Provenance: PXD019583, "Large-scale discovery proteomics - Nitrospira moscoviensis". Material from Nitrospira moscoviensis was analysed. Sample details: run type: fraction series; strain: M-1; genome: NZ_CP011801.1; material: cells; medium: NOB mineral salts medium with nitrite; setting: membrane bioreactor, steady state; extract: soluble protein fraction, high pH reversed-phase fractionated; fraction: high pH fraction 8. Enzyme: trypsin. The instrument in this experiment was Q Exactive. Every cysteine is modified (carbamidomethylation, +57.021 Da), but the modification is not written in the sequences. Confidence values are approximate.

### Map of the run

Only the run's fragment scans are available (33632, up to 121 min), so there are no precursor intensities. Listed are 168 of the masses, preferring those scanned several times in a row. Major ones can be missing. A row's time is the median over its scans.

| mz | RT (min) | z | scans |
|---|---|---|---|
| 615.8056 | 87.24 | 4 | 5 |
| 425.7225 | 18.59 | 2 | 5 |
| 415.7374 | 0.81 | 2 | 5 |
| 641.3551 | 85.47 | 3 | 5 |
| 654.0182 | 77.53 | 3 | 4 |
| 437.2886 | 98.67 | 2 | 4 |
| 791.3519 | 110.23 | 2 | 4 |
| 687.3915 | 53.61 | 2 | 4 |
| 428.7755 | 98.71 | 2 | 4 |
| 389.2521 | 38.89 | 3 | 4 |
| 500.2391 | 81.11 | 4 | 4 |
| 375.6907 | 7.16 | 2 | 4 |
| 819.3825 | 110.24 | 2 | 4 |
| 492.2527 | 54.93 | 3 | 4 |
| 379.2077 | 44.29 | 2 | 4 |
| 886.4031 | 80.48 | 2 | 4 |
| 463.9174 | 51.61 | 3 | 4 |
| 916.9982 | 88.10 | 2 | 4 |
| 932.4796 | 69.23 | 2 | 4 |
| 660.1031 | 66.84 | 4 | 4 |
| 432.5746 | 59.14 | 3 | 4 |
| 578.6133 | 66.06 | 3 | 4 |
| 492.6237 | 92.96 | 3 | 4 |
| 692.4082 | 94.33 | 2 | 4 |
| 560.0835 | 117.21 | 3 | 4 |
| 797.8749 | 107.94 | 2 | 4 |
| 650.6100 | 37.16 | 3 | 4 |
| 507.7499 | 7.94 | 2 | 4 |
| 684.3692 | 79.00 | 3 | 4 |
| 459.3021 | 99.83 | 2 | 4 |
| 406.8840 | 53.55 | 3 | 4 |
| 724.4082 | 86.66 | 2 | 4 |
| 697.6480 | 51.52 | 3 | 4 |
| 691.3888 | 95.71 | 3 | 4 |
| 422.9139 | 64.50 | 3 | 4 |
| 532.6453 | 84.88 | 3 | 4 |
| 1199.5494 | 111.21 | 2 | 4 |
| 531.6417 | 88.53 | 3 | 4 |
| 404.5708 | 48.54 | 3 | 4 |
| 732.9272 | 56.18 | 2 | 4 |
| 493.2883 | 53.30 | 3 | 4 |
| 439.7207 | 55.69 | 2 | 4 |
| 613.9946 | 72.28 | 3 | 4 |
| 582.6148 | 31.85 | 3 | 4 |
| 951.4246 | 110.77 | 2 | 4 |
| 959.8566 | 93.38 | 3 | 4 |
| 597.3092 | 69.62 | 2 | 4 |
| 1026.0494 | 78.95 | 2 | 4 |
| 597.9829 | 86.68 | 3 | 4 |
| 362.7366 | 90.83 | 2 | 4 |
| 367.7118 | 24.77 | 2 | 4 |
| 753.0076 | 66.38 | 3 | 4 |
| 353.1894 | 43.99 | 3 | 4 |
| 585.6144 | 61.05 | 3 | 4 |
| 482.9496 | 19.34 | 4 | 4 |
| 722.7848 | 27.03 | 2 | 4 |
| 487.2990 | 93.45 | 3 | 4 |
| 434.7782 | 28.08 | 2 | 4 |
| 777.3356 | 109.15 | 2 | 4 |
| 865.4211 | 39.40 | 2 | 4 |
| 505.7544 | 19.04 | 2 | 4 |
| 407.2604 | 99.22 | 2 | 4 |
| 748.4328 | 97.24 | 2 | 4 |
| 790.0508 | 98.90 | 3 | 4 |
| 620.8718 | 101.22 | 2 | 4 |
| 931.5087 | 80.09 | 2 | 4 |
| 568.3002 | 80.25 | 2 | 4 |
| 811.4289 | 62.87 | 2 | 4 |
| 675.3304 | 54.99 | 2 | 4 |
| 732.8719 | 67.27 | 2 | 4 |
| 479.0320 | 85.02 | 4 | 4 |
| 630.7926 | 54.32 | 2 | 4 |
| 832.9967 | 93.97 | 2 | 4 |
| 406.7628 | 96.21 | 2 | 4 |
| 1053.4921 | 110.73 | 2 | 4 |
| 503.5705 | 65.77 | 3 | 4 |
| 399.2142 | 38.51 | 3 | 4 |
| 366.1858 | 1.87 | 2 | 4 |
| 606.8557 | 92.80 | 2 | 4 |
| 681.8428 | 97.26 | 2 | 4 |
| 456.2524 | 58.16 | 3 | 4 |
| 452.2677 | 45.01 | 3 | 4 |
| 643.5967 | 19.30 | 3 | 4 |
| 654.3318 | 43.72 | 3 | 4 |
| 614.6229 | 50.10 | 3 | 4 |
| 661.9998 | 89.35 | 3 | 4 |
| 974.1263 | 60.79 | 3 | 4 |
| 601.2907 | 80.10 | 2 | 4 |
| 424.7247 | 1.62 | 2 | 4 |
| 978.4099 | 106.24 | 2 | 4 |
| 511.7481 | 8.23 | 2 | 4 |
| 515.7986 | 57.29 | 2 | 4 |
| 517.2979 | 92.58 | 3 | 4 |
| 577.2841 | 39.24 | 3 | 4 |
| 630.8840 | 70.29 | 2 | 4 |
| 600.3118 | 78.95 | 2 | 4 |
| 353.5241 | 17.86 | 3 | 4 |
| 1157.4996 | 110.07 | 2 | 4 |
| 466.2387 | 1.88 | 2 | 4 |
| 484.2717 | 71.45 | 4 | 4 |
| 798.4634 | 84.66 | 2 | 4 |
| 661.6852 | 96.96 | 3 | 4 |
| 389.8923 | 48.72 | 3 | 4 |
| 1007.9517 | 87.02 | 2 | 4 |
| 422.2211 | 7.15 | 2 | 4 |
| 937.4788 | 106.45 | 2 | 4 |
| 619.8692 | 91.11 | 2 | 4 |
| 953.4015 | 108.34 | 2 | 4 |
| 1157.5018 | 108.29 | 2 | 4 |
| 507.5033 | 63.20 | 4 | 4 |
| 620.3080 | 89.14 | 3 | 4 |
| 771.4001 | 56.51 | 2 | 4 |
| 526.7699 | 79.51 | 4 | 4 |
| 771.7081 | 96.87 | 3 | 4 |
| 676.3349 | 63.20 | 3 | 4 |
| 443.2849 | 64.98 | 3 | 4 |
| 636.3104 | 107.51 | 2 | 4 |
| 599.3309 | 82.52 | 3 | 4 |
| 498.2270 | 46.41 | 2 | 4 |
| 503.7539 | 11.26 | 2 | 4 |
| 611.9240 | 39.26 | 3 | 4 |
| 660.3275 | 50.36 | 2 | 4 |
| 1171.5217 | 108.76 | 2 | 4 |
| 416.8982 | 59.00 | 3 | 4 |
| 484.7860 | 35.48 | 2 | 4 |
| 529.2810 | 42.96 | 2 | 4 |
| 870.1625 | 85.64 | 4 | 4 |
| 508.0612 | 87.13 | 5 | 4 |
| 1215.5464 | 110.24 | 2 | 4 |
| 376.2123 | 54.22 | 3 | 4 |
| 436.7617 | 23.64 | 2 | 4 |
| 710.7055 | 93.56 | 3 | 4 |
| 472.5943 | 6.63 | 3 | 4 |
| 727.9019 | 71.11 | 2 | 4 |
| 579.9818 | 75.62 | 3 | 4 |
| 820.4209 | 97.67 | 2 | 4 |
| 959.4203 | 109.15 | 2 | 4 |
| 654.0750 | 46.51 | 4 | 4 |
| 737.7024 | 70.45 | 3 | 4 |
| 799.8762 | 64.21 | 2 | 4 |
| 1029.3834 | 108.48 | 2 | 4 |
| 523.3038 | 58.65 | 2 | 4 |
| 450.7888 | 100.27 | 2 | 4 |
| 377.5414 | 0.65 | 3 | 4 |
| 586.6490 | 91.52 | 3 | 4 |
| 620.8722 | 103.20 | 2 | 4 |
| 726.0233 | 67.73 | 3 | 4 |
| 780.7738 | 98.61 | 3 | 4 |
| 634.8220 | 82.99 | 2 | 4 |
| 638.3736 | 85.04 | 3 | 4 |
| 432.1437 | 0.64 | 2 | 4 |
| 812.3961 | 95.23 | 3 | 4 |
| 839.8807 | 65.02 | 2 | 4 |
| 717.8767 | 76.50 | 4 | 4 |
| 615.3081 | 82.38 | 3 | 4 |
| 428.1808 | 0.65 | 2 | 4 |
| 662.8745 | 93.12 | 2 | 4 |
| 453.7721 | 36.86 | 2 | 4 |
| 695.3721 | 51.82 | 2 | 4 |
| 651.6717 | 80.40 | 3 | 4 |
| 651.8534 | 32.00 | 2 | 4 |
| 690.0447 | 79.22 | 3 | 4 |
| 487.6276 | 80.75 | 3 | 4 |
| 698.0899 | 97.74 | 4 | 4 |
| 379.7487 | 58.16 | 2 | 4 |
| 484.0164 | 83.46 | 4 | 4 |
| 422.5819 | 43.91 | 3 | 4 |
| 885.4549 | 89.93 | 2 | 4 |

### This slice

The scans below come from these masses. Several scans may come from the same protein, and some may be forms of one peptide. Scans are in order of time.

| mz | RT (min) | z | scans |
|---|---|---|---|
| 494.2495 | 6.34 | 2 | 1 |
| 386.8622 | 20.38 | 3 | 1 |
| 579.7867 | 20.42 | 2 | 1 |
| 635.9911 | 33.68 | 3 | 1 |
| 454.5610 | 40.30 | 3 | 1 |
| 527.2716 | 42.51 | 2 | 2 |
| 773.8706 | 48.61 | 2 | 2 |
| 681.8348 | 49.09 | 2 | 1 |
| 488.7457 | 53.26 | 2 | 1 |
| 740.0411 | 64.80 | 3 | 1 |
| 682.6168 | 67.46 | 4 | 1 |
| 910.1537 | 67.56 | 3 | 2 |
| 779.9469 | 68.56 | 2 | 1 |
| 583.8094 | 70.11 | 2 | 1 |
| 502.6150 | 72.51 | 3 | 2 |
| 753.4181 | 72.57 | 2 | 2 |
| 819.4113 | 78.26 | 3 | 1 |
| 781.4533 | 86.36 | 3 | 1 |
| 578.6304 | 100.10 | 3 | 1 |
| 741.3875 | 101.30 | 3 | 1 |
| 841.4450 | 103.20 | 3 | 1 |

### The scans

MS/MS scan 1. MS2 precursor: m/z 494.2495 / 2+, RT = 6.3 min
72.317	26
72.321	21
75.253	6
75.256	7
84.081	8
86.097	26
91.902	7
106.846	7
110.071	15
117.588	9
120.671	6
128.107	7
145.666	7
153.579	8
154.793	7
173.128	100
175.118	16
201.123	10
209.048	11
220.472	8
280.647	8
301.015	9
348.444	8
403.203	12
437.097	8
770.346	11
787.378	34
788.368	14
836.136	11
Top hit: SIGNNVNNR
Probability: 90%
Protein: Type-2 restriction enzyme PaeR7I (paeR7IR, A0A0K2GCR1)
Peaks accounted for:
72.317	26	unassigned
72.321	21	unassigned
75.253	6	unassigned
75.256	7	unassigned
84.081	8	unassigned
86.097	26	immonium L/I
91.902	7	unassigned
106.846	7	unassigned
110.071	15	unassigned
117.588	9	unassigned
120.671	6	unassigned
128.107	7	unassigned
145.666	7	unassigned
153.579	8	unassigned
154.793	7	unassigned
173.128	100	a2
175.118	16	y1
201.123	10	b2
209.048	11	unassigned
220.472	8	unassigned
280.647	8	unassigned
301.015	9	unassigned
348.444	8	unassigned
403.203	12	y3
437.097	8	unassigned
770.346	11	y7-NH3
787.378	34	y7
788.368	14	unassigned
836.136	11	unassigned

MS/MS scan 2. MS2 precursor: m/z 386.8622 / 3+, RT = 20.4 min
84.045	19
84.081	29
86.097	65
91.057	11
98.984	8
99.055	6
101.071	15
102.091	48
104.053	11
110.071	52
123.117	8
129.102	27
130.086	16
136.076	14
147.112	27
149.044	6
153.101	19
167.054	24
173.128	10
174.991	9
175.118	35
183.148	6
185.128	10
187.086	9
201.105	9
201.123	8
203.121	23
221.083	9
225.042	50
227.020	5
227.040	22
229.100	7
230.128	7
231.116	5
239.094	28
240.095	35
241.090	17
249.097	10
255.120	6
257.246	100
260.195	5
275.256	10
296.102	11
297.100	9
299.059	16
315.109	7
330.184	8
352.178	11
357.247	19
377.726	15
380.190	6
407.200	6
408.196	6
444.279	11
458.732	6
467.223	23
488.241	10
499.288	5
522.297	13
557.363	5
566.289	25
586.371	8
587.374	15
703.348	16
Top hit: PMVQHVYER
Probability: 70%
Other possibilities: anything else - 30%
Protein: 3-deoxy-manno-octulosonate cytidylyltransferase (kdsB, A0A0K2GFS3), if the peptide is right
Peaks accounted for:
84.045	19	immonium E-H2O
84.081	29	unassigned
86.097	65	unassigned
91.057	11	unassigned
98.984	8	unassigned
99.055	6	unassigned
101.071	15	immonium Q
102.091	48	unassigned
104.053	11	immonium M
110.071	52	immonium H
123.117	8	unassigned
129.102	27	unassigned
130.086	16	unassigned
136.076	14	immonium Y
147.112	27	unassigned
149.044	6	unassigned
153.101	19	unassigned
167.054	24	unassigned
173.128	10	unassigned
174.991	9	unassigned
175.118	35	y1
183.148	6	unassigned
185.128	10	unassigned
187.086	9	unassigned
201.105	9	a2
201.123	8	unassigned
203.121	23	unassigned
221.083	9	unassigned
225.042	50	unassigned
227.020	5	unassigned
227.040	22	unassigned
229.100	7	b2
230.128	7	unassigned
231.116	5	unassigned
239.094	28	unassigned
240.095	35	unassigned
241.090	17	unassigned
249.097	10	unassigned
255.120	6	unassigned
257.246	100	unassigned
260.195	5	unassigned
275.256	10	unassigned
296.102	11	unassigned
297.100	9	unassigned
299.059	16	unassigned
315.109	7	unassigned
330.184	8	unassigned
352.178	11	y5(2+)
357.247	19	unassigned
377.726	15	unassigned
380.190	6	unassigned
407.200	6	y6-H2O(2+)
408.196	6	unassigned
444.279	11	unassigned
458.732	6	unassigned
467.223	23	y3
488.241	10	unassigned
499.288	5	unassigned
522.297	13	unassigned
557.363	5	unassigned
566.289	25	y4
586.371	8	unassigned
587.374	15	unassigned
703.348	16	y5

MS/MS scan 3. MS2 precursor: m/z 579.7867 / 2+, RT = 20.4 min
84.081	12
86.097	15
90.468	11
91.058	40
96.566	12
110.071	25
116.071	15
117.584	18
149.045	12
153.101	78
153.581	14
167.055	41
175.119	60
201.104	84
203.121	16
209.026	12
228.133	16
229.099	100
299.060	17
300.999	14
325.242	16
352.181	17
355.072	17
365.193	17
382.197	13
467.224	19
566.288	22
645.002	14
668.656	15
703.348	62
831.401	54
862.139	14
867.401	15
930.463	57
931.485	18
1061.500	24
Top hit: PMVQHVYER
Probability: 99%
Protein: 3-deoxy-manno-octulosonate cytidylyltransferase (kdsB, A0A0K2GFS3)
Peaks accounted for:
84.081	12	unassigned
86.097	15	unassigned
90.468	11	unassigned
91.058	40	unassigned
96.566	12	unassigned
110.071	25	immonium H
116.071	15	unassigned
117.584	18	unassigned
149.045	12	unassigned
153.101	78	unassigned
153.581	14	unassigned
167.055	41	unassigned
175.119	60	y1
201.104	84	a2
203.121	16	unassigned
209.026	12	unassigned
228.133	16	VQ internal
229.099	100	b2
299.060	17	unassigned
300.999	14	unassigned
325.242	16	unassigned
352.181	17	y5(2+)
355.072	17	unassigned
365.193	17	VQH internal
382.197	13	unassigned
467.224	19	y3
566.288	22	y4
645.002	14	unassigned
668.656	15	unassigned
703.348	62	y5
831.401	54	y6
862.139	14	unassigned
867.401	15	unassigned
930.463	57	y7
931.485	18	unassigned
1061.500	24	y8

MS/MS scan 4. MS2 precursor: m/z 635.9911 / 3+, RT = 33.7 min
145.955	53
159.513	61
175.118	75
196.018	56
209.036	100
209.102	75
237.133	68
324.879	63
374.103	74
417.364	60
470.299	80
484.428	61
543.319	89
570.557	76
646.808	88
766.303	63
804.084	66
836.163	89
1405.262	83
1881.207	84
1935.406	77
Top hit: HASLRVDTPEDAAPVAEK
Probability: 60%
Other possibilities: anything else - 40%
Protein: 3-deoxy-manno-octulosonate cytidylyltransferase (kdsB, A0A0K2GFS3), if the peptide is right
Peaks accounted for:
145.955	53	unassigned
159.513	61	unassigned
175.118	75	unassigned
196.018	56	unassigned
209.036	100	unassigned
209.102	75	b2
237.133	68	unassigned
324.879	63	unassigned
374.103	74	unassigned
417.364	60	unassigned
470.299	80	unassigned
484.428	61	unassigned
543.319	89	y5
570.557	76	unassigned
646.808	88	b12(2+)
766.303	63	unassigned
804.084	66	unassigned
836.163	89	unassigned
1405.262	83	unassigned
1881.207	84	unassigned
1935.406	77	unassigned

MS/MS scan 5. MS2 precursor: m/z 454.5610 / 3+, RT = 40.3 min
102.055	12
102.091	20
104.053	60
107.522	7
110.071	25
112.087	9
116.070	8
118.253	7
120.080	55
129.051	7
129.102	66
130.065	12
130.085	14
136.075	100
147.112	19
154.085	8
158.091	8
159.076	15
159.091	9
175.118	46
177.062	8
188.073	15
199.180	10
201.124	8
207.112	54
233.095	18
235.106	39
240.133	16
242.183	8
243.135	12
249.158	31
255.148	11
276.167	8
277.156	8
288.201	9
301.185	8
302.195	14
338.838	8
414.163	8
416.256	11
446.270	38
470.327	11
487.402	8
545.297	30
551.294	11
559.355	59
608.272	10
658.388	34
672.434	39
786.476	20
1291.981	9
Top hit: MEDAEKLEQLR
Probability: 99%
Protein: 3-deoxy-manno-octulosonate cytidylyltransferase (kdsB, A0A0K2GFS3)
Peaks accounted for:
102.055	12	immonium E
102.091	20	unassigned
104.053	60	immonium M
107.522	7	unassigned
110.071	25	unassigned
112.087	9	immonium R-NH3
116.070	8	unassigned
118.253	7	unassigned
120.080	55	unassigned
129.051	7	unassigned
129.102	66	unassigned
130.065	12	unassigned
130.085	14	unassigned
136.075	100	unassigned
147.112	19	unassigned
154.085	8	unassigned
158.091	8	y1-NH3
159.076	15	unassigned
159.091	9	unassigned
175.118	46	y1
177.062	8	unassigned
188.073	15	unassigned
199.180	10	unassigned
201.124	8	unassigned
207.112	54	unassigned
233.095	18	a2
235.106	39	unassigned
240.133	16	unassigned
242.183	8	unassigned
243.135	12	unassigned
249.158	31	unassigned
255.148	11	unassigned
276.167	8	unassigned
277.156	8	unassigned
288.201	9	y2
301.185	8	unassigned
302.195	14	unassigned
338.838	8	unassigned
414.163	8	unassigned
416.256	11	y3
446.270	38	unassigned
470.327	11	unassigned
487.402	8	unassigned
545.297	30	y4
551.294	11	y9(2+)
559.355	59	unassigned
608.272	10	unassigned
658.388	34	y5
672.434	39	unassigned
786.476	20	y6
1291.981	9	unassigned

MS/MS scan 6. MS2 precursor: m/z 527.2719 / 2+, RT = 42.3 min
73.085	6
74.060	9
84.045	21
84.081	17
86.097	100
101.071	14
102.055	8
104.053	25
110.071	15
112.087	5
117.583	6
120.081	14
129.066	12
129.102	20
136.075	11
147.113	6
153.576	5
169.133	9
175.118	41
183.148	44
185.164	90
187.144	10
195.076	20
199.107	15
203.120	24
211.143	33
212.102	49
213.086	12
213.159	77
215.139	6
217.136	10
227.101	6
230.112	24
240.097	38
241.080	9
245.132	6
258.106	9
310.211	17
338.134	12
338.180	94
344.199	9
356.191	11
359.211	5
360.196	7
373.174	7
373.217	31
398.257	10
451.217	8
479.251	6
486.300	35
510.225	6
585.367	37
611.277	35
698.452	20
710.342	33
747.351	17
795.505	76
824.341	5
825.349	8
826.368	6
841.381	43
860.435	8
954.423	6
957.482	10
Top hit: VLMVTGDYR
Probability: 99%
Protein: 3-deoxy-manno-octulosonate cytidylyltransferase (kdsB, A0A0K2GFS3)
Peaks accounted for:
73.085	6	unassigned
74.060	9	immonium T
84.045	21	unassigned
84.081	17	unassigned
86.097	100	immonium L/I
101.071	14	unassigned
102.055	8	unassigned
104.053	25	immonium M
110.071	15	unassigned
112.087	5	immonium R-NH3
117.583	6	unassigned
120.081	14	unassigned
129.066	12	unassigned
129.102	20	unassigned
136.075	11	immonium Y
147.113	6	unassigned
153.576	5	unassigned
169.133	9	unassigned
175.118	41	y1
183.148	44	unassigned
185.164	90	a2
187.144	10	unassigned
195.076	20	unassigned
199.107	15	unassigned
203.120	24	unassigned
211.143	33	unassigned
212.102	49	unassigned
213.086	12	unassigned
213.159	77	b2
215.139	6	unassigned
217.136	10	LM-CO internal
227.101	6	unassigned
230.112	24	unassigned
240.097	38	unassigned
241.080	9	unassigned
245.132	6	LM internal
258.106	9	unassigned
310.211	17	unassigned
338.134	12	unassigned
338.180	94	y2
344.199	9	b3
356.191	11	unassigned
359.211	5	unassigned
360.196	7	unassigned
373.174	7	unassigned
373.217	31	unassigned
398.257	10	unassigned
451.217	8	unassigned
479.251	6	unassigned
486.300	35	unassigned
510.225	6	y4
585.367	37	unassigned
611.277	35	y5
698.452	20	unassigned
710.342	33	y6
747.351	17	unassigned
795.505	76	unassigned
824.341	5	unassigned
825.349	8	unassigned
826.368	6	unassigned
841.381	43	y7
860.435	8	unassigned
954.423	6	unassigned
957.482	10	unassigned
Apparently also in the isolation window: QEPLVLPTR (2+), giving 258.106 (b2) | 373.217 (y3) | 486.300 (y4) | 585.367 (y5) | 698.452 (y6) | 795.505 (y7)

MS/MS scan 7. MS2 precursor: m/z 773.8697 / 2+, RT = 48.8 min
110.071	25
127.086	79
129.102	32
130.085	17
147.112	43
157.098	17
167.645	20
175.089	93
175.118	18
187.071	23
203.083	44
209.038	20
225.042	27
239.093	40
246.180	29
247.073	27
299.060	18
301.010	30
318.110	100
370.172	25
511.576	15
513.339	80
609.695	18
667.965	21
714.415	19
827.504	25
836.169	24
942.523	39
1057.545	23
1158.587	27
Top hit: AMDATDDLSNPAVVK
Probability: 99%
Protein: 3-deoxy-manno-octulosonate cytidylyltransferase (kdsB, A0A0K2GFS3)
Peaks accounted for:
110.071	25	unassigned
127.086	79	unassigned
129.102	32	y1-H2O
130.085	17	y1-NH3
147.112	43	y1
157.098	17	unassigned
167.645	20	unassigned
175.089	93	a2
175.118	18	unassigned
187.071	23	DA internal
203.083	44	b2
209.038	20	unassigned
225.042	27	unassigned
239.093	40	unassigned
246.180	29	y2
247.073	27	MD internal
299.060	18	unassigned
301.010	30	unassigned
318.110	100	b3
370.172	25	SNPA internal
511.576	15	unassigned
513.339	80	y5
609.695	18	unassigned
667.965	21	unassigned
714.415	19	y7
827.504	25	y8
836.169	24	unassigned
942.523	39	y9
1057.545	23	y10
1158.587	27	y11

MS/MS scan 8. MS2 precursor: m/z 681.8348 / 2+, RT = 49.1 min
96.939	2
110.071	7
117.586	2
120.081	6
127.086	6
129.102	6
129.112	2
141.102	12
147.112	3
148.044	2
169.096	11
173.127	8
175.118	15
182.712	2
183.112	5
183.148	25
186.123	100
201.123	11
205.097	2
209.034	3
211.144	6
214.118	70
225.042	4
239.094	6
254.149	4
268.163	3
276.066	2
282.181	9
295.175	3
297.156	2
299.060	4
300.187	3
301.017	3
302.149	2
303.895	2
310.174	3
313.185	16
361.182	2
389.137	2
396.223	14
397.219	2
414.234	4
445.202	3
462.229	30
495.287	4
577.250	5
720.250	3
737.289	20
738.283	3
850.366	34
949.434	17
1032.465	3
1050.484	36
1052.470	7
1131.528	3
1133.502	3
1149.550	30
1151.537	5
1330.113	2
Top hit: NVVTVLCDTGER
Probability: 99%
Protein: cysteine synthase (cysK, A0A0K2GDY0)
Peaks accounted for:
96.939	2	unassigned
110.071	7	unassigned
117.586	2	unassigned
120.081	6	unassigned
127.086	6	unassigned
129.102	6	unassigned
129.112	2	immonium R
141.102	12	unassigned
147.112	3	unassigned
148.044	2	unassigned
169.096	11	unassigned
173.127	8	VT-CO internal
175.118	15	y1
182.712	2	unassigned
183.112	5	VT-H2O internal
183.148	25	unassigned
186.123	100	a2
201.123	11	VT internal
205.097	2	unassigned
209.034	3	unassigned
211.144	6	unassigned
214.118	70	b2
225.042	4	unassigned
239.094	6	unassigned
254.149	4	unassigned
268.163	3	unassigned
276.066	2	CD internal
282.181	9	unassigned
295.175	3	b3-H2O
297.156	2	unassigned
299.060	4	unassigned
300.187	3	unassigned
301.017	3	unassigned
302.149	2	unassigned
303.895	2	unassigned
310.174	3	unassigned
313.185	16	b3
361.182	2	y3
389.137	2	unassigned
396.223	14	b4-H2O
397.219	2	unassigned
414.234	4	b4
445.202	3	y4-NH3
462.229	30	y4
495.287	4	b5-H2O
577.250	5	y5
720.250	3	y6-NH3
737.289	20	y6
738.283	3	unassigned
850.366	34	y7
949.434	17	y8
1032.465	3	y9-H2O
1050.484	36	y9
1052.470	7	unassigned
1131.528	3	y10-H2O
1133.502	3	unassigned
1149.550	30	y10
1151.537	5	unassigned
1330.113	2	unassigned

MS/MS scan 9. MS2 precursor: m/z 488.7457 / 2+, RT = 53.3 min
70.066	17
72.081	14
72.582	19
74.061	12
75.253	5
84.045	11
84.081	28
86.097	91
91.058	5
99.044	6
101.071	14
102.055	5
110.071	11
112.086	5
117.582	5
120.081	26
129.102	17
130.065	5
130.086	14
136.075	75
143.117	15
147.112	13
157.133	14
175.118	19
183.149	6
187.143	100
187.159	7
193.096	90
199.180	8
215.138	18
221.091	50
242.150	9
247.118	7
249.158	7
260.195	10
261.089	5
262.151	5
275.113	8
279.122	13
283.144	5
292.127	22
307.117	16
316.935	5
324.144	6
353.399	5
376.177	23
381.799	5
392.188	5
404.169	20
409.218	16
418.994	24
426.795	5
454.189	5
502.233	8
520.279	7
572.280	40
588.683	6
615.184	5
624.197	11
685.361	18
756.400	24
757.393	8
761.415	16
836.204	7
Top hit: GYALYFSR
Probability: 99%
Protein: 3-deoxy-manno-octulosonate cytidylyltransferase (kdsB, A0A0K2GFS3)
Peaks accounted for:
70.066	17	unassigned
72.081	14	unassigned
72.582	19	unassigned
74.061	12	unassigned
75.253	5	unassigned
84.045	11	unassigned
84.081	28	unassigned
86.097	91	immonium L/I
91.058	5	unassigned
99.044	6	unassigned
101.071	14	unassigned
102.055	5	unassigned
110.071	11	unassigned
112.086	5	immonium R-NH3
117.582	5	unassigned
120.081	26	immonium F
129.102	17	unassigned
130.065	5	unassigned
130.086	14	unassigned
136.075	75	immonium Y
143.117	15	unassigned
147.112	13	unassigned
157.133	14	unassigned
175.118	19	y1
183.149	6	unassigned
187.143	100	unassigned
187.159	7	unassigned
193.096	90	a2
199.180	8	unassigned
215.138	18	unassigned
221.091	50	b2
242.150	9	unassigned
247.118	7	unassigned
249.158	7	unassigned
260.195	10	unassigned
261.089	5	unassigned
262.151	5	y2
275.113	8	unassigned
279.122	13	unassigned
283.144	5	unassigned
292.127	22	b3
307.117	16	unassigned
316.935	5	unassigned
324.144	6	unassigned
353.399	5	unassigned
376.177	23	unassigned
381.799	5	unassigned
392.188	5	y3-NH3
404.169	20	unassigned
409.218	16	y3
418.994	24	unassigned
426.795	5	unassigned
454.189	5	unassigned
502.233	8	unassigned
520.279	7	unassigned
572.280	40	y4
588.683	6	unassigned
615.184	5	unassigned
624.197	11	unassigned
685.361	18	y5
756.400	24	y6
757.393	8	unassigned
761.415	16	unassigned
836.204	7	unassigned

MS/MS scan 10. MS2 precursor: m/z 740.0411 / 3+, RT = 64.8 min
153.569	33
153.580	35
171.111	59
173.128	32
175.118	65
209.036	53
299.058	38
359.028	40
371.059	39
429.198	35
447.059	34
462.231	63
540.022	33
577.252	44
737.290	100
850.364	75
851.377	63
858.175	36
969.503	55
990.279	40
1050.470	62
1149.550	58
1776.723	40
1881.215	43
Top hit: VAEELGAGKNVVTVLCDTGER at M+1
Probability: 99%
Protein: cysteine synthase (cysK, A0A0K2GDY0)
Peaks accounted for:
153.569	33	unassigned
153.580	35	unassigned
171.111	59	b2
173.128	32	unassigned
175.118	65	y1
209.036	53	unassigned
299.058	38	unassigned
359.028	40	unassigned
371.059	39	unassigned
429.198	35	b4
447.059	34	unassigned
462.231	63	y4
540.022	33	unassigned
577.252	44	y5
737.290	100	y6
850.364	75	y7
851.377	63	unassigned
858.175	36	unassigned
969.503	55	b10
990.279	40	unassigned
1050.470	62	y9
1149.550	58	y10
1776.723	40	unassigned
1881.215	43	unassigned

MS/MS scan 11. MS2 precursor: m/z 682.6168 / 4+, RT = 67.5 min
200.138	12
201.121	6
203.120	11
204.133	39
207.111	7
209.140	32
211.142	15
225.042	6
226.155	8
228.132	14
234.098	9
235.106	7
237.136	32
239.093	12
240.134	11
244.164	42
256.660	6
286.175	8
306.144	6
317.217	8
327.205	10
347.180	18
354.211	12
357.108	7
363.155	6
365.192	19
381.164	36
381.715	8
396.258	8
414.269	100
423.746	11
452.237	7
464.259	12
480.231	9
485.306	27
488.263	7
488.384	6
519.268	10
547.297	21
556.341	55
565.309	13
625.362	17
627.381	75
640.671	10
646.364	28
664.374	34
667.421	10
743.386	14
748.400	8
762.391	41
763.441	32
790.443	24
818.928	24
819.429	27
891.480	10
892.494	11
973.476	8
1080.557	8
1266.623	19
Top hit: HVQVTVVTESGEKELVTTYAAAPIGK
Probability: 99%
Protein: Gamma-glutamylcyclotransferase (NITMOv2_1740, A0A0K2GB37)
Peaks accounted for:
200.138	12	VQ-CO internal
201.121	6	VT internal
203.120	11	unassigned
204.133	39	y2
207.111	7	YA-CO internal
209.140	32	a2
211.142	15	PI internal
225.042	6	unassigned
226.155	8	unassigned
228.132	14	VQ internal
234.098	9	unassigned
235.106	7	YA internal
237.136	32	b2
239.093	12	unassigned
240.134	11	AAP internal
244.164	42	unassigned
256.660	6	unassigned
286.175	8	unassigned
306.144	6	YAA internal
317.217	8	y3
327.205	10	unassigned
347.180	18	b3-H2O
354.211	12	unassigned
357.108	7	unassigned
363.155	6	unassigned
365.192	19	b3
381.164	36	unassigned
381.715	8	unassigned
396.258	8	y4-H2O
414.269	100	y4
423.746	11	b8-H2O(2+)
452.237	7	unassigned
464.259	12	b4
480.231	9	unassigned
485.306	27	y5
488.263	7	b9-H2O(2+)
488.384	6	unassigned
519.268	10	unassigned
547.297	21	b5-H2O
556.341	55	y6
565.309	13	b5
625.362	17	unassigned
627.381	75	y7
640.671	10	unassigned
646.364	28	b6-H2O
664.374	34	b6
667.421	10	unassigned
743.386	14	unassigned
748.400	8	unassigned
762.391	41	b14(2+)
763.441	32	b7
790.443	24	y8
818.928	24	b15(2+)
819.429	27	b15(2+) 13C
891.480	10	y9
892.494	11	unassigned
973.476	8	unassigned
1080.557	8	b10
1266.623	19	b12

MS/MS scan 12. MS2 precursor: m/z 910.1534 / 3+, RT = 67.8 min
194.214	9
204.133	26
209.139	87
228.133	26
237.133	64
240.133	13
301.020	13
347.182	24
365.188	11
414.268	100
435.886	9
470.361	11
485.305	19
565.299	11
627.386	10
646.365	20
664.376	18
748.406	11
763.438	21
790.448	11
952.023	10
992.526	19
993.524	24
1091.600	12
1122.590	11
Top hit: HVQVTVVTESGEKELVTTYAAAPIGK at M+1
Probability: 99%
Protein: Gamma-glutamylcyclotransferase (NITMOv2_1740, A0A0K2GB37)
Peaks accounted for:
194.214	9	unassigned
204.133	26	y2
209.139	87	a2
228.133	26	VQ internal
237.133	64	b2
240.133	13	AAP internal
301.020	13	unassigned
347.182	24	b3-H2O
365.188	11	b3
414.268	100	y4
435.886	9	unassigned
470.361	11	unassigned
485.305	19	y5
565.299	11	b5
627.386	10	y7
646.365	20	b6-H2O
664.376	18	b6
748.406	11	unassigned
763.438	21	b7
790.448	11	y8
952.023	10	unassigned
992.526	19	y10
993.524	24	b9
1091.600	12	y11
1122.590	11	unassigned

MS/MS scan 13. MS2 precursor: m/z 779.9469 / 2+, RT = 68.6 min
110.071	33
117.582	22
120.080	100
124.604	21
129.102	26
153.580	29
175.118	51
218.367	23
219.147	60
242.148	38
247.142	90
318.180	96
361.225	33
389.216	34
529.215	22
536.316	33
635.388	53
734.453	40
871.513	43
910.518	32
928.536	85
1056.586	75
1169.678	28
Top hit: FVAALQGHVVTFLR at M+1
Probability: 99%
Protein: Type-2 restriction enzyme PaeR7I (paeR7IR, A0A0K2GCR1)
Peaks accounted for:
110.071	33	immonium H
117.582	22	unassigned
120.080	100	immonium F
124.604	21	unassigned
129.102	26	unassigned
153.580	29	unassigned
175.118	51	y1
218.367	23	unassigned
219.147	60	a2
242.148	38	LQ internal
247.142	90	b2
318.180	96	b3
361.225	33	a4
389.216	34	b4
529.215	22	unassigned
536.316	33	y4
635.388	53	y5
734.453	40	y6
871.513	43	y7
910.518	32	y8-H2O
928.536	85	y8
1056.586	75	y9
1169.678	28	y10

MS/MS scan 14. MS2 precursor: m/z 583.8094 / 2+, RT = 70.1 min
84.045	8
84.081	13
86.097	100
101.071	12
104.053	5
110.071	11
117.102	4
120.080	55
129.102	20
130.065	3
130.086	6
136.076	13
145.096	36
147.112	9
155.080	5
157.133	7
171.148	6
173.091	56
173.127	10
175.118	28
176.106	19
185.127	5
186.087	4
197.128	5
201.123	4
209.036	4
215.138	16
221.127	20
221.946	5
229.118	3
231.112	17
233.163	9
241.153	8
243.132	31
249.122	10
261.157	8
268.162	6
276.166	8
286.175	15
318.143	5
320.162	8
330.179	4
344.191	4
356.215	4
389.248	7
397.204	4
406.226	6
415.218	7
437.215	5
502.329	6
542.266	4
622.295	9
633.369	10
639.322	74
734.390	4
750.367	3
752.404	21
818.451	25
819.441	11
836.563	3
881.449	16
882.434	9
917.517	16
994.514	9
Top hit: TALELPGYFR
Probability: 99%
Protein: Type-2 restriction enzyme PaeR7I (paeR7IR, A0A0K2GCR1)
Peaks accounted for:
84.045	8	immonium E-H2O
84.081	13	unassigned
86.097	100	immonium L/I
101.071	12	unassigned
104.053	5	unassigned
110.071	11	unassigned
117.102	4	unassigned
120.080	55	immonium F
129.102	20	unassigned
130.065	3	unassigned
130.086	6	unassigned
136.076	13	immonium Y
145.096	36	a2
147.112	9	unassigned
155.080	5	b2-H2O
157.133	7	AL-CO internal
171.148	6	unassigned
173.091	56	b2
173.127	10	unassigned
175.118	28	y1
176.106	19	unassigned
185.127	5	AL internal
186.087	4	unassigned
197.128	5	unassigned
201.123	4	unassigned
209.036	4	unassigned
215.138	16	LE-CO internal
221.127	20	unassigned
221.946	5	unassigned
229.118	3	unassigned
231.112	17	unassigned
233.163	9	unassigned
241.153	8	unassigned
243.132	31	LE internal
249.122	10	unassigned
261.157	8	unassigned
268.162	6	b3-H2O
276.166	8	unassigned
286.175	15	b3
318.143	5	PGY internal
320.162	8	y5(2+)
330.179	4	unassigned
344.191	4	unassigned
356.215	4	LEL internal
389.248	7	unassigned
397.204	4	b4-H2O
406.226	6	unassigned
415.218	7	b4
437.215	5	unassigned
502.329	6	unassigned
542.266	4	y4
622.295	9	y5-NH3
633.369	10	unassigned
639.322	74	y5
734.390	4	unassigned
750.367	3	unassigned
752.404	21	y6
818.451	25	unassigned
819.441	11	unassigned
836.563	3	unassigned
881.449	16	y7
882.434	9	unassigned
917.517	16	unassigned
994.514	9	unassigned
Apparently also in the isolation window: FTVGQMLLTR (2+), giving 249.122 (b2) | 276.166 (y2) | 389.248 (y3) | 502.329 (y4) | 633.369 (y5) | 818.451 (y7) | 917.517 (y8)

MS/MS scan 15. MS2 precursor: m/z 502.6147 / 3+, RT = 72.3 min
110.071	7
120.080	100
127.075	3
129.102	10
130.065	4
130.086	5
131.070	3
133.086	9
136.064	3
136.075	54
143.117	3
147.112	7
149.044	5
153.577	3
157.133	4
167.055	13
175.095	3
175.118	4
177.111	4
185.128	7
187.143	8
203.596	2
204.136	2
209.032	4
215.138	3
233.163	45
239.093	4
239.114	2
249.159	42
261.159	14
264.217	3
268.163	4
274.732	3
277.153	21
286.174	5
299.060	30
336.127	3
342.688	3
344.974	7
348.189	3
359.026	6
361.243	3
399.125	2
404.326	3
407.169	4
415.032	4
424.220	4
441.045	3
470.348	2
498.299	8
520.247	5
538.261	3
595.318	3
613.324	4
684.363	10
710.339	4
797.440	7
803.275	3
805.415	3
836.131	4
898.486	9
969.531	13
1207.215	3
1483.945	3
Top hit: FLYLATLADHTIK
Probability: 99%
Protein: Gamma-glutamylcyclotransferase (NITMOv2_1740, A0A0K2GB37)
Peaks accounted for:
110.071	7	immonium H
120.080	100	immonium F
127.075	3	unassigned
129.102	10	y1-H2O
130.065	4	unassigned
130.086	5	y1-NH3
131.070	3	unassigned
133.086	9	unassigned
136.064	3	unassigned
136.075	54	immonium Y
143.117	3	unassigned
147.112	7	y1
149.044	5	unassigned
153.577	3	unassigned
157.133	4	LA-CO internal
167.055	13	unassigned
175.095	3	unassigned
175.118	4	unassigned
177.111	4	unassigned
185.128	7	LA internal
187.143	8	TL-CO internal
203.596	2	unassigned
204.136	2	unassigned
209.032	4	unassigned
215.138	3	TL internal
233.163	45	a2
239.093	4	unassigned
239.114	2	HT internal
249.159	42	LY-CO internal
261.159	14	b2
264.217	3	unassigned
268.163	4	LAT-H2O internal
274.732	3	unassigned
277.153	21	LY internal
286.174	5	LAT internal
299.060	30	unassigned
336.127	3	unassigned
342.688	3	y6(2+)
344.974	7	unassigned
348.189	3	YLA internal
359.026	6	unassigned
361.243	3	y3
399.125	2	unassigned
404.326	3	unassigned
407.169	4	unassigned
415.032	4	unassigned
424.220	4	b3
441.045	3	unassigned
470.348	2	unassigned
498.299	8	y4
520.247	5	unassigned
538.261	3	unassigned
595.318	3	y5-H2O
613.324	4	y5
684.363	10	y6
710.339	4	unassigned
797.440	7	y7
803.275	3	unassigned
805.415	3	unassigned
836.131	4	unassigned
898.486	9	y8
969.531	13	y9
1207.215	3	unassigned
1483.945	3	unassigned

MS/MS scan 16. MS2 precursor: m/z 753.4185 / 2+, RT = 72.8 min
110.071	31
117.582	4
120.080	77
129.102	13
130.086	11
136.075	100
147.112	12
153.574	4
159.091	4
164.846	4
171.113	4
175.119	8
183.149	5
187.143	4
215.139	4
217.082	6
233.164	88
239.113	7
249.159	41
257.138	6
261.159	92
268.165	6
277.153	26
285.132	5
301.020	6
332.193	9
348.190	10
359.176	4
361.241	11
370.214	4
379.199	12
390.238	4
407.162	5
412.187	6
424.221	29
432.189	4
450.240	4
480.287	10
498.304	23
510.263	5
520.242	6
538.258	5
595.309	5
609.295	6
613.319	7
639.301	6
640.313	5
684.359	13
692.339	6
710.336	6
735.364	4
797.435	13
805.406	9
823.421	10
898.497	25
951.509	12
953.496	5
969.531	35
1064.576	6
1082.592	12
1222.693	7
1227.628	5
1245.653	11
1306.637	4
Same neutral mass as scan 15, at another charge and at about the same time. Shared peaks include scan 15's y1, y3, y4, y5, y6, y7, y8 and y9.
Top hit: FLYLATLADHTIK
Probability: 99%
Protein: Gamma-glutamylcyclotransferase (NITMOv2_1740, A0A0K2GB37)
Peaks accounted for:
110.071	31	immonium H
117.582	4	unassigned
120.080	77	immonium F
129.102	13	y1-H2O
130.086	11	y1-NH3
136.075	100	immonium Y
147.112	12	y1
153.574	4	unassigned
159.091	4	unassigned
164.846	4	unassigned
171.113	4	unassigned
175.119	8	unassigned
183.149	5	unassigned
187.143	4	TL-CO internal
215.139	4	TL internal
217.082	6	unassigned
233.164	88	a2
239.113	7	HT internal
249.159	41	LY-CO internal
257.138	6	unassigned
261.159	92	b2
268.165	6	unassigned
277.153	26	LY internal
285.132	5	unassigned
301.020	6	unassigned
332.193	9	unassigned
348.190	10	YLA internal
359.176	4	unassigned
361.241	11	y3
370.214	4	unassigned
379.199	12	unassigned
390.238	4	LYL internal
407.162	5	unassigned
412.187	6	unassigned
424.221	29	b3
432.189	4	unassigned
450.240	4	unassigned
480.287	10	y4-H2O
498.304	23	y4
510.263	5	unassigned
520.242	6	unassigned
538.258	5	unassigned
595.309	5	y5-H2O
609.295	6	unassigned
613.319	7	y5
639.301	6	unassigned
640.313	5	unassigned
684.359	13	y6
692.339	6	unassigned
710.336	6	unassigned
735.364	4	unassigned
797.435	13	y7
805.406	9	unassigned
823.421	10	unassigned
898.497	25	y8
951.509	12	y9-H2O
953.496	5	unassigned
969.531	35	y9
1064.576	6	unassigned
1082.592	12	unassigned
1222.693	7	unassigned
1227.628	5	unassigned
1245.653	11	unassigned
1306.637	4	unassigned

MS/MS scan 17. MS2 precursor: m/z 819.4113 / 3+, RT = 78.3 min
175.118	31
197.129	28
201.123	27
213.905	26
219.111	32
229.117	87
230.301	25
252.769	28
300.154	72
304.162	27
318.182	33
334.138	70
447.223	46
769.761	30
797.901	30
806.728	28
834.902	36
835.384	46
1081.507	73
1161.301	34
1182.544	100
Top hit: IDAFVAAVGTGGTITGCGEVFKER at M+1
Probability: 90%
Protein: cysteine synthase (cysK, A0A0K2GDY0)
Peaks accounted for:
175.118	31	y1
197.129	28	unassigned
201.123	27	a2
213.905	26	unassigned
219.111	32	AF internal
229.117	87	b2
230.301	25	unassigned
252.769	28	unassigned
300.154	72	b3
304.162	27	y2
318.182	33	AFV internal
334.138	70	DAF internal
447.223	46	b4
769.761	30	unassigned
797.901	30	unassigned
806.728	28	unassigned
834.902	36	y16(2+)
835.384	46	unassigned
1081.507	73	y9
1161.301	34	unassigned
1182.544	100	y10

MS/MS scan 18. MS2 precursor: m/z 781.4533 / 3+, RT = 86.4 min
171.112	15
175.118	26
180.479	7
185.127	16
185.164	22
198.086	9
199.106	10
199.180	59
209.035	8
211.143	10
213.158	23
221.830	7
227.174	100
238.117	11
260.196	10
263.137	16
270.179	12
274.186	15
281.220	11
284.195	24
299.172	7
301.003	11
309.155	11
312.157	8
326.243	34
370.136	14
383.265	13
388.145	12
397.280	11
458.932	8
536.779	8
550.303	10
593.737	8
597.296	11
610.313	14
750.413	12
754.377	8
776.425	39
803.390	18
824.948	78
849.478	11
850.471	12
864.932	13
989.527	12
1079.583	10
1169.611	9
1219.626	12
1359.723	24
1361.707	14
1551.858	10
Top hit: ILVIGPTPPPFHGVSVATEAVLK
Probability: 60%
Other possibilities: anything else - 40%
Protein: Putative Phosphatidylinositol alpha-mannosyltransferase (NITMOv2_4776, A0A0K2GJW3), if the peptide is right
Peaks accounted for:
171.112	15	unassigned
175.118	26	unassigned
180.479	7	unassigned
185.127	16	unassigned
185.164	22	unassigned
198.086	9	unassigned
199.106	10	unassigned
199.180	59	a2
209.035	8	unassigned
211.143	10	unassigned
213.158	23	unassigned
221.830	7	unassigned
227.174	100	b2
238.117	11	unassigned
260.196	10	y2
263.137	16	unassigned
270.179	12	VIG internal
274.186	15	unassigned
281.220	11	unassigned
284.195	24	AVL internal
299.172	7	unassigned
301.003	11	unassigned
309.155	11	unassigned
312.157	8	unassigned
326.243	34	b3
370.136	14	unassigned
383.265	13	LVIG internal
388.145	12	unassigned
397.280	11	unassigned
458.932	8	unassigned
536.779	8	unassigned
550.303	10	unassigned
593.737	8	unassigned
597.296	11	unassigned
610.313	14	unassigned
750.413	12	unassigned
754.377	8	unassigned
776.425	39	y15(2+)
803.390	18	unassigned
824.948	78	y16(2+)
849.478	11	unassigned
850.471	12	unassigned
864.932	13	unassigned
989.527	12	unassigned
1079.583	10	unassigned
1169.611	9	unassigned
1219.626	12	unassigned
1359.723	24	unassigned
1361.707	14	unassigned
1551.858	10	y15

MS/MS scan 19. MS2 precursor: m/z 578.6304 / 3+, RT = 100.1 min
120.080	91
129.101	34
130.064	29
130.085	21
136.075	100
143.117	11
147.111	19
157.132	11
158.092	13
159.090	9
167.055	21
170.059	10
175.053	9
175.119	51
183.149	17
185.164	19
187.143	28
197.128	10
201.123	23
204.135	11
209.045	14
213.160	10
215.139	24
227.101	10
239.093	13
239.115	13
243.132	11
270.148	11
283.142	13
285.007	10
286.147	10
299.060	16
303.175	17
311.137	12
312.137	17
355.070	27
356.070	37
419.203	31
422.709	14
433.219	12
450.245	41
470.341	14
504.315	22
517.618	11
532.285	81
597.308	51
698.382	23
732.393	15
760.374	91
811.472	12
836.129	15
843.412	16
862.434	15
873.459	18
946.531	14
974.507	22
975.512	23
Top hit: RFDLPMTLYFFGAR
Probability: 99%
Protein: Lipoprotein (NITMOv2_1120, A0A0K2G9A4)
Peaks accounted for:
120.080	91	immonium F
129.101	34	unassigned
130.064	29	unassigned
130.085	21	unassigned
136.075	100	immonium Y
143.117	11	unassigned
147.111	19	unassigned
157.132	11	unassigned
158.092	13	y1-NH3
159.090	9	unassigned
167.055	21	unassigned
170.059	10	unassigned
175.053	9	unassigned
175.119	51	y1
183.149	17	unassigned
185.164	19	unassigned
187.143	28	TL-CO internal
197.128	10	TL-H2O internal
201.123	23	unassigned
204.135	11	unassigned
209.045	14	unassigned
213.160	10	unassigned
215.139	24	TL internal
227.101	10	unassigned
239.093	13	unassigned
239.115	13	unassigned
243.132	11	unassigned
270.148	11	unassigned
283.142	13	YF-CO internal
285.007	10	unassigned
286.147	10	y3-NH3
299.060	16	unassigned
303.175	17	y3
311.137	12	YF internal
312.137	17	unassigned
355.070	27	unassigned
356.070	37	unassigned
419.203	31	b3
422.709	14	b7-NH3(2+)
433.219	12	y4-NH3
450.245	41	y4
470.341	14	unassigned
504.315	22	unassigned
517.618	11	unassigned
532.285	81	b4
597.308	51	y5
698.382	23	unassigned
732.393	15	unassigned
760.374	91	b6
811.472	12	unassigned
836.129	15	unassigned
843.412	16	b7-H2O
862.434	15	unassigned
873.459	18	y7
946.531	14	unassigned
974.507	22	b8
975.512	23	b8 13C

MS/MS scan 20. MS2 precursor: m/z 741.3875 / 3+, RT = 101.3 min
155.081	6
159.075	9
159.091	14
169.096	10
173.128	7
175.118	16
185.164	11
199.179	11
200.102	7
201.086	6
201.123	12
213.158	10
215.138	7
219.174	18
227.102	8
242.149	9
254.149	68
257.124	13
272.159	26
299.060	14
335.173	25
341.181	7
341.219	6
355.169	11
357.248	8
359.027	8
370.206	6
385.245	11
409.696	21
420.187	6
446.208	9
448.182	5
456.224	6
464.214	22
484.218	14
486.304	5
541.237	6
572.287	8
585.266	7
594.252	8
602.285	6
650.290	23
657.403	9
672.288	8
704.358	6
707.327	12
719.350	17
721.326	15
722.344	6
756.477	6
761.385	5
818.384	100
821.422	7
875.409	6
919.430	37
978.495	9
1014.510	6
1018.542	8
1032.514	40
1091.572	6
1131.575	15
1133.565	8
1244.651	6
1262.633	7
Top hit: ASLLSSYGAQLVLTPAWEGMK
Probability: 99%
Protein: cysteine synthase (cysK, A0A0K2GDY0)
Peaks accounted for:
155.081	6	unassigned
159.075	9	b2
159.091	14	immonium W
169.096	10	PA internal
173.128	7	SL-CO internal
175.118	16	unassigned
185.164	11	LV-CO internal
199.179	11	unassigned
200.102	7	AQ internal
201.086	6	unassigned
201.123	12	SL internal
213.158	10	LV internal
215.138	7	LT internal
219.174	18	unassigned
227.102	8	unassigned
242.149	9	QL internal
254.149	68	b3-H2O
257.124	13	GAQ internal
272.159	26	b3
299.060	14	unassigned
335.173	25	y3
341.181	7	unassigned
341.219	6	unassigned
355.169	11	unassigned
357.248	8	a4
359.027	8	unassigned
370.206	6	GAQL internal
385.245	11	b4
409.696	21	y7(2+)
420.187	6	YGAQ internal
446.208	9	y4-H2O
448.182	5	unassigned
456.224	6	TPAW internal
464.214	22	y4
484.218	14	PAWE internal
486.304	5	unassigned
541.237	6	PAWEG internal
572.287	8	unassigned
585.266	7	unassigned
594.252	8	unassigned
602.285	6	unassigned
650.290	23	y5
657.403	9	unassigned
672.288	8	unassigned
704.358	6	b7-H2O
707.327	12	unassigned
719.350	17	unassigned
721.326	15	y6
722.344	6	unassigned
756.477	6	unassigned
761.385	5	b8-H2O
818.384	100	y7
821.422	7	unassigned
875.409	6	unassigned
919.430	37	y8
978.495	9	b10
1014.510	6	y9-H2O
1018.542	8	unassigned
1032.514	40	y9
1091.572	6	b11
1131.575	15	y10
1133.565	8	unassigned
1244.651	6	y11
1262.633	7	unassigned

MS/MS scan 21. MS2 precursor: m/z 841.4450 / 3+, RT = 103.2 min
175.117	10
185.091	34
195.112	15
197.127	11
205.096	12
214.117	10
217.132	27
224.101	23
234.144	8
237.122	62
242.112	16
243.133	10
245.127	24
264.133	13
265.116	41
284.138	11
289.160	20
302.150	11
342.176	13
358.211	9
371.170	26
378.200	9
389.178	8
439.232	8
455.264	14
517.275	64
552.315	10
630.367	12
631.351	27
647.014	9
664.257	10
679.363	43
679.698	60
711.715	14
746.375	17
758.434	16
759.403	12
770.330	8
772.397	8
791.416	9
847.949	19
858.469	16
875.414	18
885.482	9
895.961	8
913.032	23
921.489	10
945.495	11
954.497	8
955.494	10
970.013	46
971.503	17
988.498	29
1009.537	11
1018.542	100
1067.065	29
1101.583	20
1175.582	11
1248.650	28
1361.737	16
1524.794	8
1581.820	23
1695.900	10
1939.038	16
Top hit: FGPSPPPFLGYLFLLEDRDNVK at M+1
Probability: 90%
Protein: Type-2 restriction enzyme PaeR7I (paeR7IR, A0A0K2GCR1)
Peaks accounted for:
175.117	10	unassigned
185.091	34	unassigned
195.112	15	unassigned
197.127	11	unassigned
205.096	12	b2
214.117	10	unassigned
217.132	27	unassigned
224.101	23	GPS-H2O internal
234.144	8	unassigned
237.122	62	unassigned
242.112	16	GPS internal
243.133	10	unassigned
245.127	24	unassigned
264.133	13	unassigned
265.116	41	unassigned
284.138	11	b3-H2O
289.160	20	unassigned
302.150	11	b3
342.176	13	unassigned
358.211	9	PFL internal
371.170	26	b4-H2O
378.200	9	unassigned
389.178	8	b4
439.232	8	PPPF internal
455.264	14	PPFL internal
517.275	64	unassigned
552.315	10	PPPFL internal
630.367	12	unassigned
631.351	27	y5
647.014	9	unassigned
664.257	10	unassigned
679.363	43	unassigned
679.698	60	unassigned
711.715	14	unassigned
746.375	17	y6
758.434	16	unassigned
759.403	12	unassigned
770.330	8	unassigned
772.397	8	unassigned
791.416	9	y13(2+)
847.949	19	y14(2+)
858.469	16	unassigned
875.414	18	y7
885.482	9	unassigned
895.961	8	unassigned
913.032	23	unassigned
921.489	10	y15(2+)
945.495	11	unassigned
954.497	8	unassigned
955.494	10	unassigned
970.013	46	y16(2+)
971.503	17	unassigned
988.498	29	y8
1009.537	11	y17-H2O(2+)
1018.542	100	y17(2+)
1067.065	29	y18(2+)
1101.583	20	y9
1175.582	11	unassigned
1248.650	28	y10
1361.737	16	y11
1524.794	8	y12
1581.820	23	y13
1695.900	10	unassigned
1939.038	16	y16

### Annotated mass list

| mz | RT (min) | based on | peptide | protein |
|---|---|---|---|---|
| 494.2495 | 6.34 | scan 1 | SIGNNVNNR | paeR7IR |
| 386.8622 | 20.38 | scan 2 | PMVQHVYER (uncertain) | kdsB, if the peptide is right |
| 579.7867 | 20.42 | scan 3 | PMVQHVYER | kdsB |
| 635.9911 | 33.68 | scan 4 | HASLRVDTPEDAAPVAEK (uncertain) | kdsB, if the peptide is right |
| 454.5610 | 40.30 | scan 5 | MEDAEKLEQLR | kdsB |
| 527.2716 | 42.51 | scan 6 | VLMVTGDYR | kdsB |
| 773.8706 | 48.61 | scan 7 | AMDATDDLSNPAVVK | kdsB |
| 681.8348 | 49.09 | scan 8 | NVVTVLCDTGER | cysK |
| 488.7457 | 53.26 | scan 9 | GYALYFSR | kdsB |
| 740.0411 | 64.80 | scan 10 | VAEELGAGKNVVTVLCDTGER at M+1 | cysK |
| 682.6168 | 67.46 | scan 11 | HVQVTVVTESGEKELVTTYAAAPIGK | Gamma-glutamylcyclotransferase (A0A0K2GB37) |
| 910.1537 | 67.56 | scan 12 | HVQVTVVTESGEKELVTTYAAAPIGK at M+1 | Gamma-glutamylcyclotransferase (A0A0K2GB37) |
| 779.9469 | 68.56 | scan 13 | FVAALQGHVVTFLR at M+1 | paeR7IR |
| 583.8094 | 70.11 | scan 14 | TALELPGYFR | paeR7IR |
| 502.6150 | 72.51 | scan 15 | FLYLATLADHTIK | Gamma-glutamylcyclotransferase (A0A0K2GB37) |
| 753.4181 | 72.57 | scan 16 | FLYLATLADHTIK | Gamma-glutamylcyclotransferase (A0A0K2GB37) |
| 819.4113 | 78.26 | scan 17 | IDAFVAAVGTGGTITGCGEVFKER at M+1 | cysK |
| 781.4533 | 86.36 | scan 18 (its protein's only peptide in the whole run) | ILVIGPTPPPFHGVSVATEAVLK (uncertain) | Putative Phosphatidylinositol alpha-mannosyltransferase (A0A0K2GJW3), if the peptide is right (rests on one peptide) |
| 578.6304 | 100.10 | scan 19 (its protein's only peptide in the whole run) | RFDLPMTLYFFGAR | Lipoprotein (A0A0K2G9A4) (rests on one peptide) |
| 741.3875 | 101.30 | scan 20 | ASLLSSYGAQLVLTPAWEGMK | cysK |
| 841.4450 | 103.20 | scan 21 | FGPSPPPFLGYLFLLEDRDNVK at M+1 | paeR7IR |

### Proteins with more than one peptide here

- Scans 1, 13, 14 and 21: 4 peptides of Type-2 restriction enzyme PaeR7I (paeR7IR, A0A0K2GCR1). These scans cover residues 70-79, 107-115, 135-156 and 235-248 of its 252 residues.
- Scans 3, 5, 6, 7 and 9: 5 peptides of 3-deoxy-manno-octulosonate cytidylyltransferase (kdsB, A0A0K2GFS3). These scans cover residues 33-41, 71-79, 132-146, 153-160 and 204-214 of its 266 residues. Scans 2 and 4 may belong here too.
- Scans 8, 10, 17 and 20: 4 peptides of cysteine synthase (cysK, A0A0K2GDY0). These scans cover residues 105-125, 172-195 and 279-299 of its 309 residues.
- Scans 11, 12, 15 and 16: 2 peptides of Gamma-glutamylcyclotransferase (NITMOv2_1740, A0A0K2GB37). These scans cover residues 24-36 and 88-113 of its 147 residues.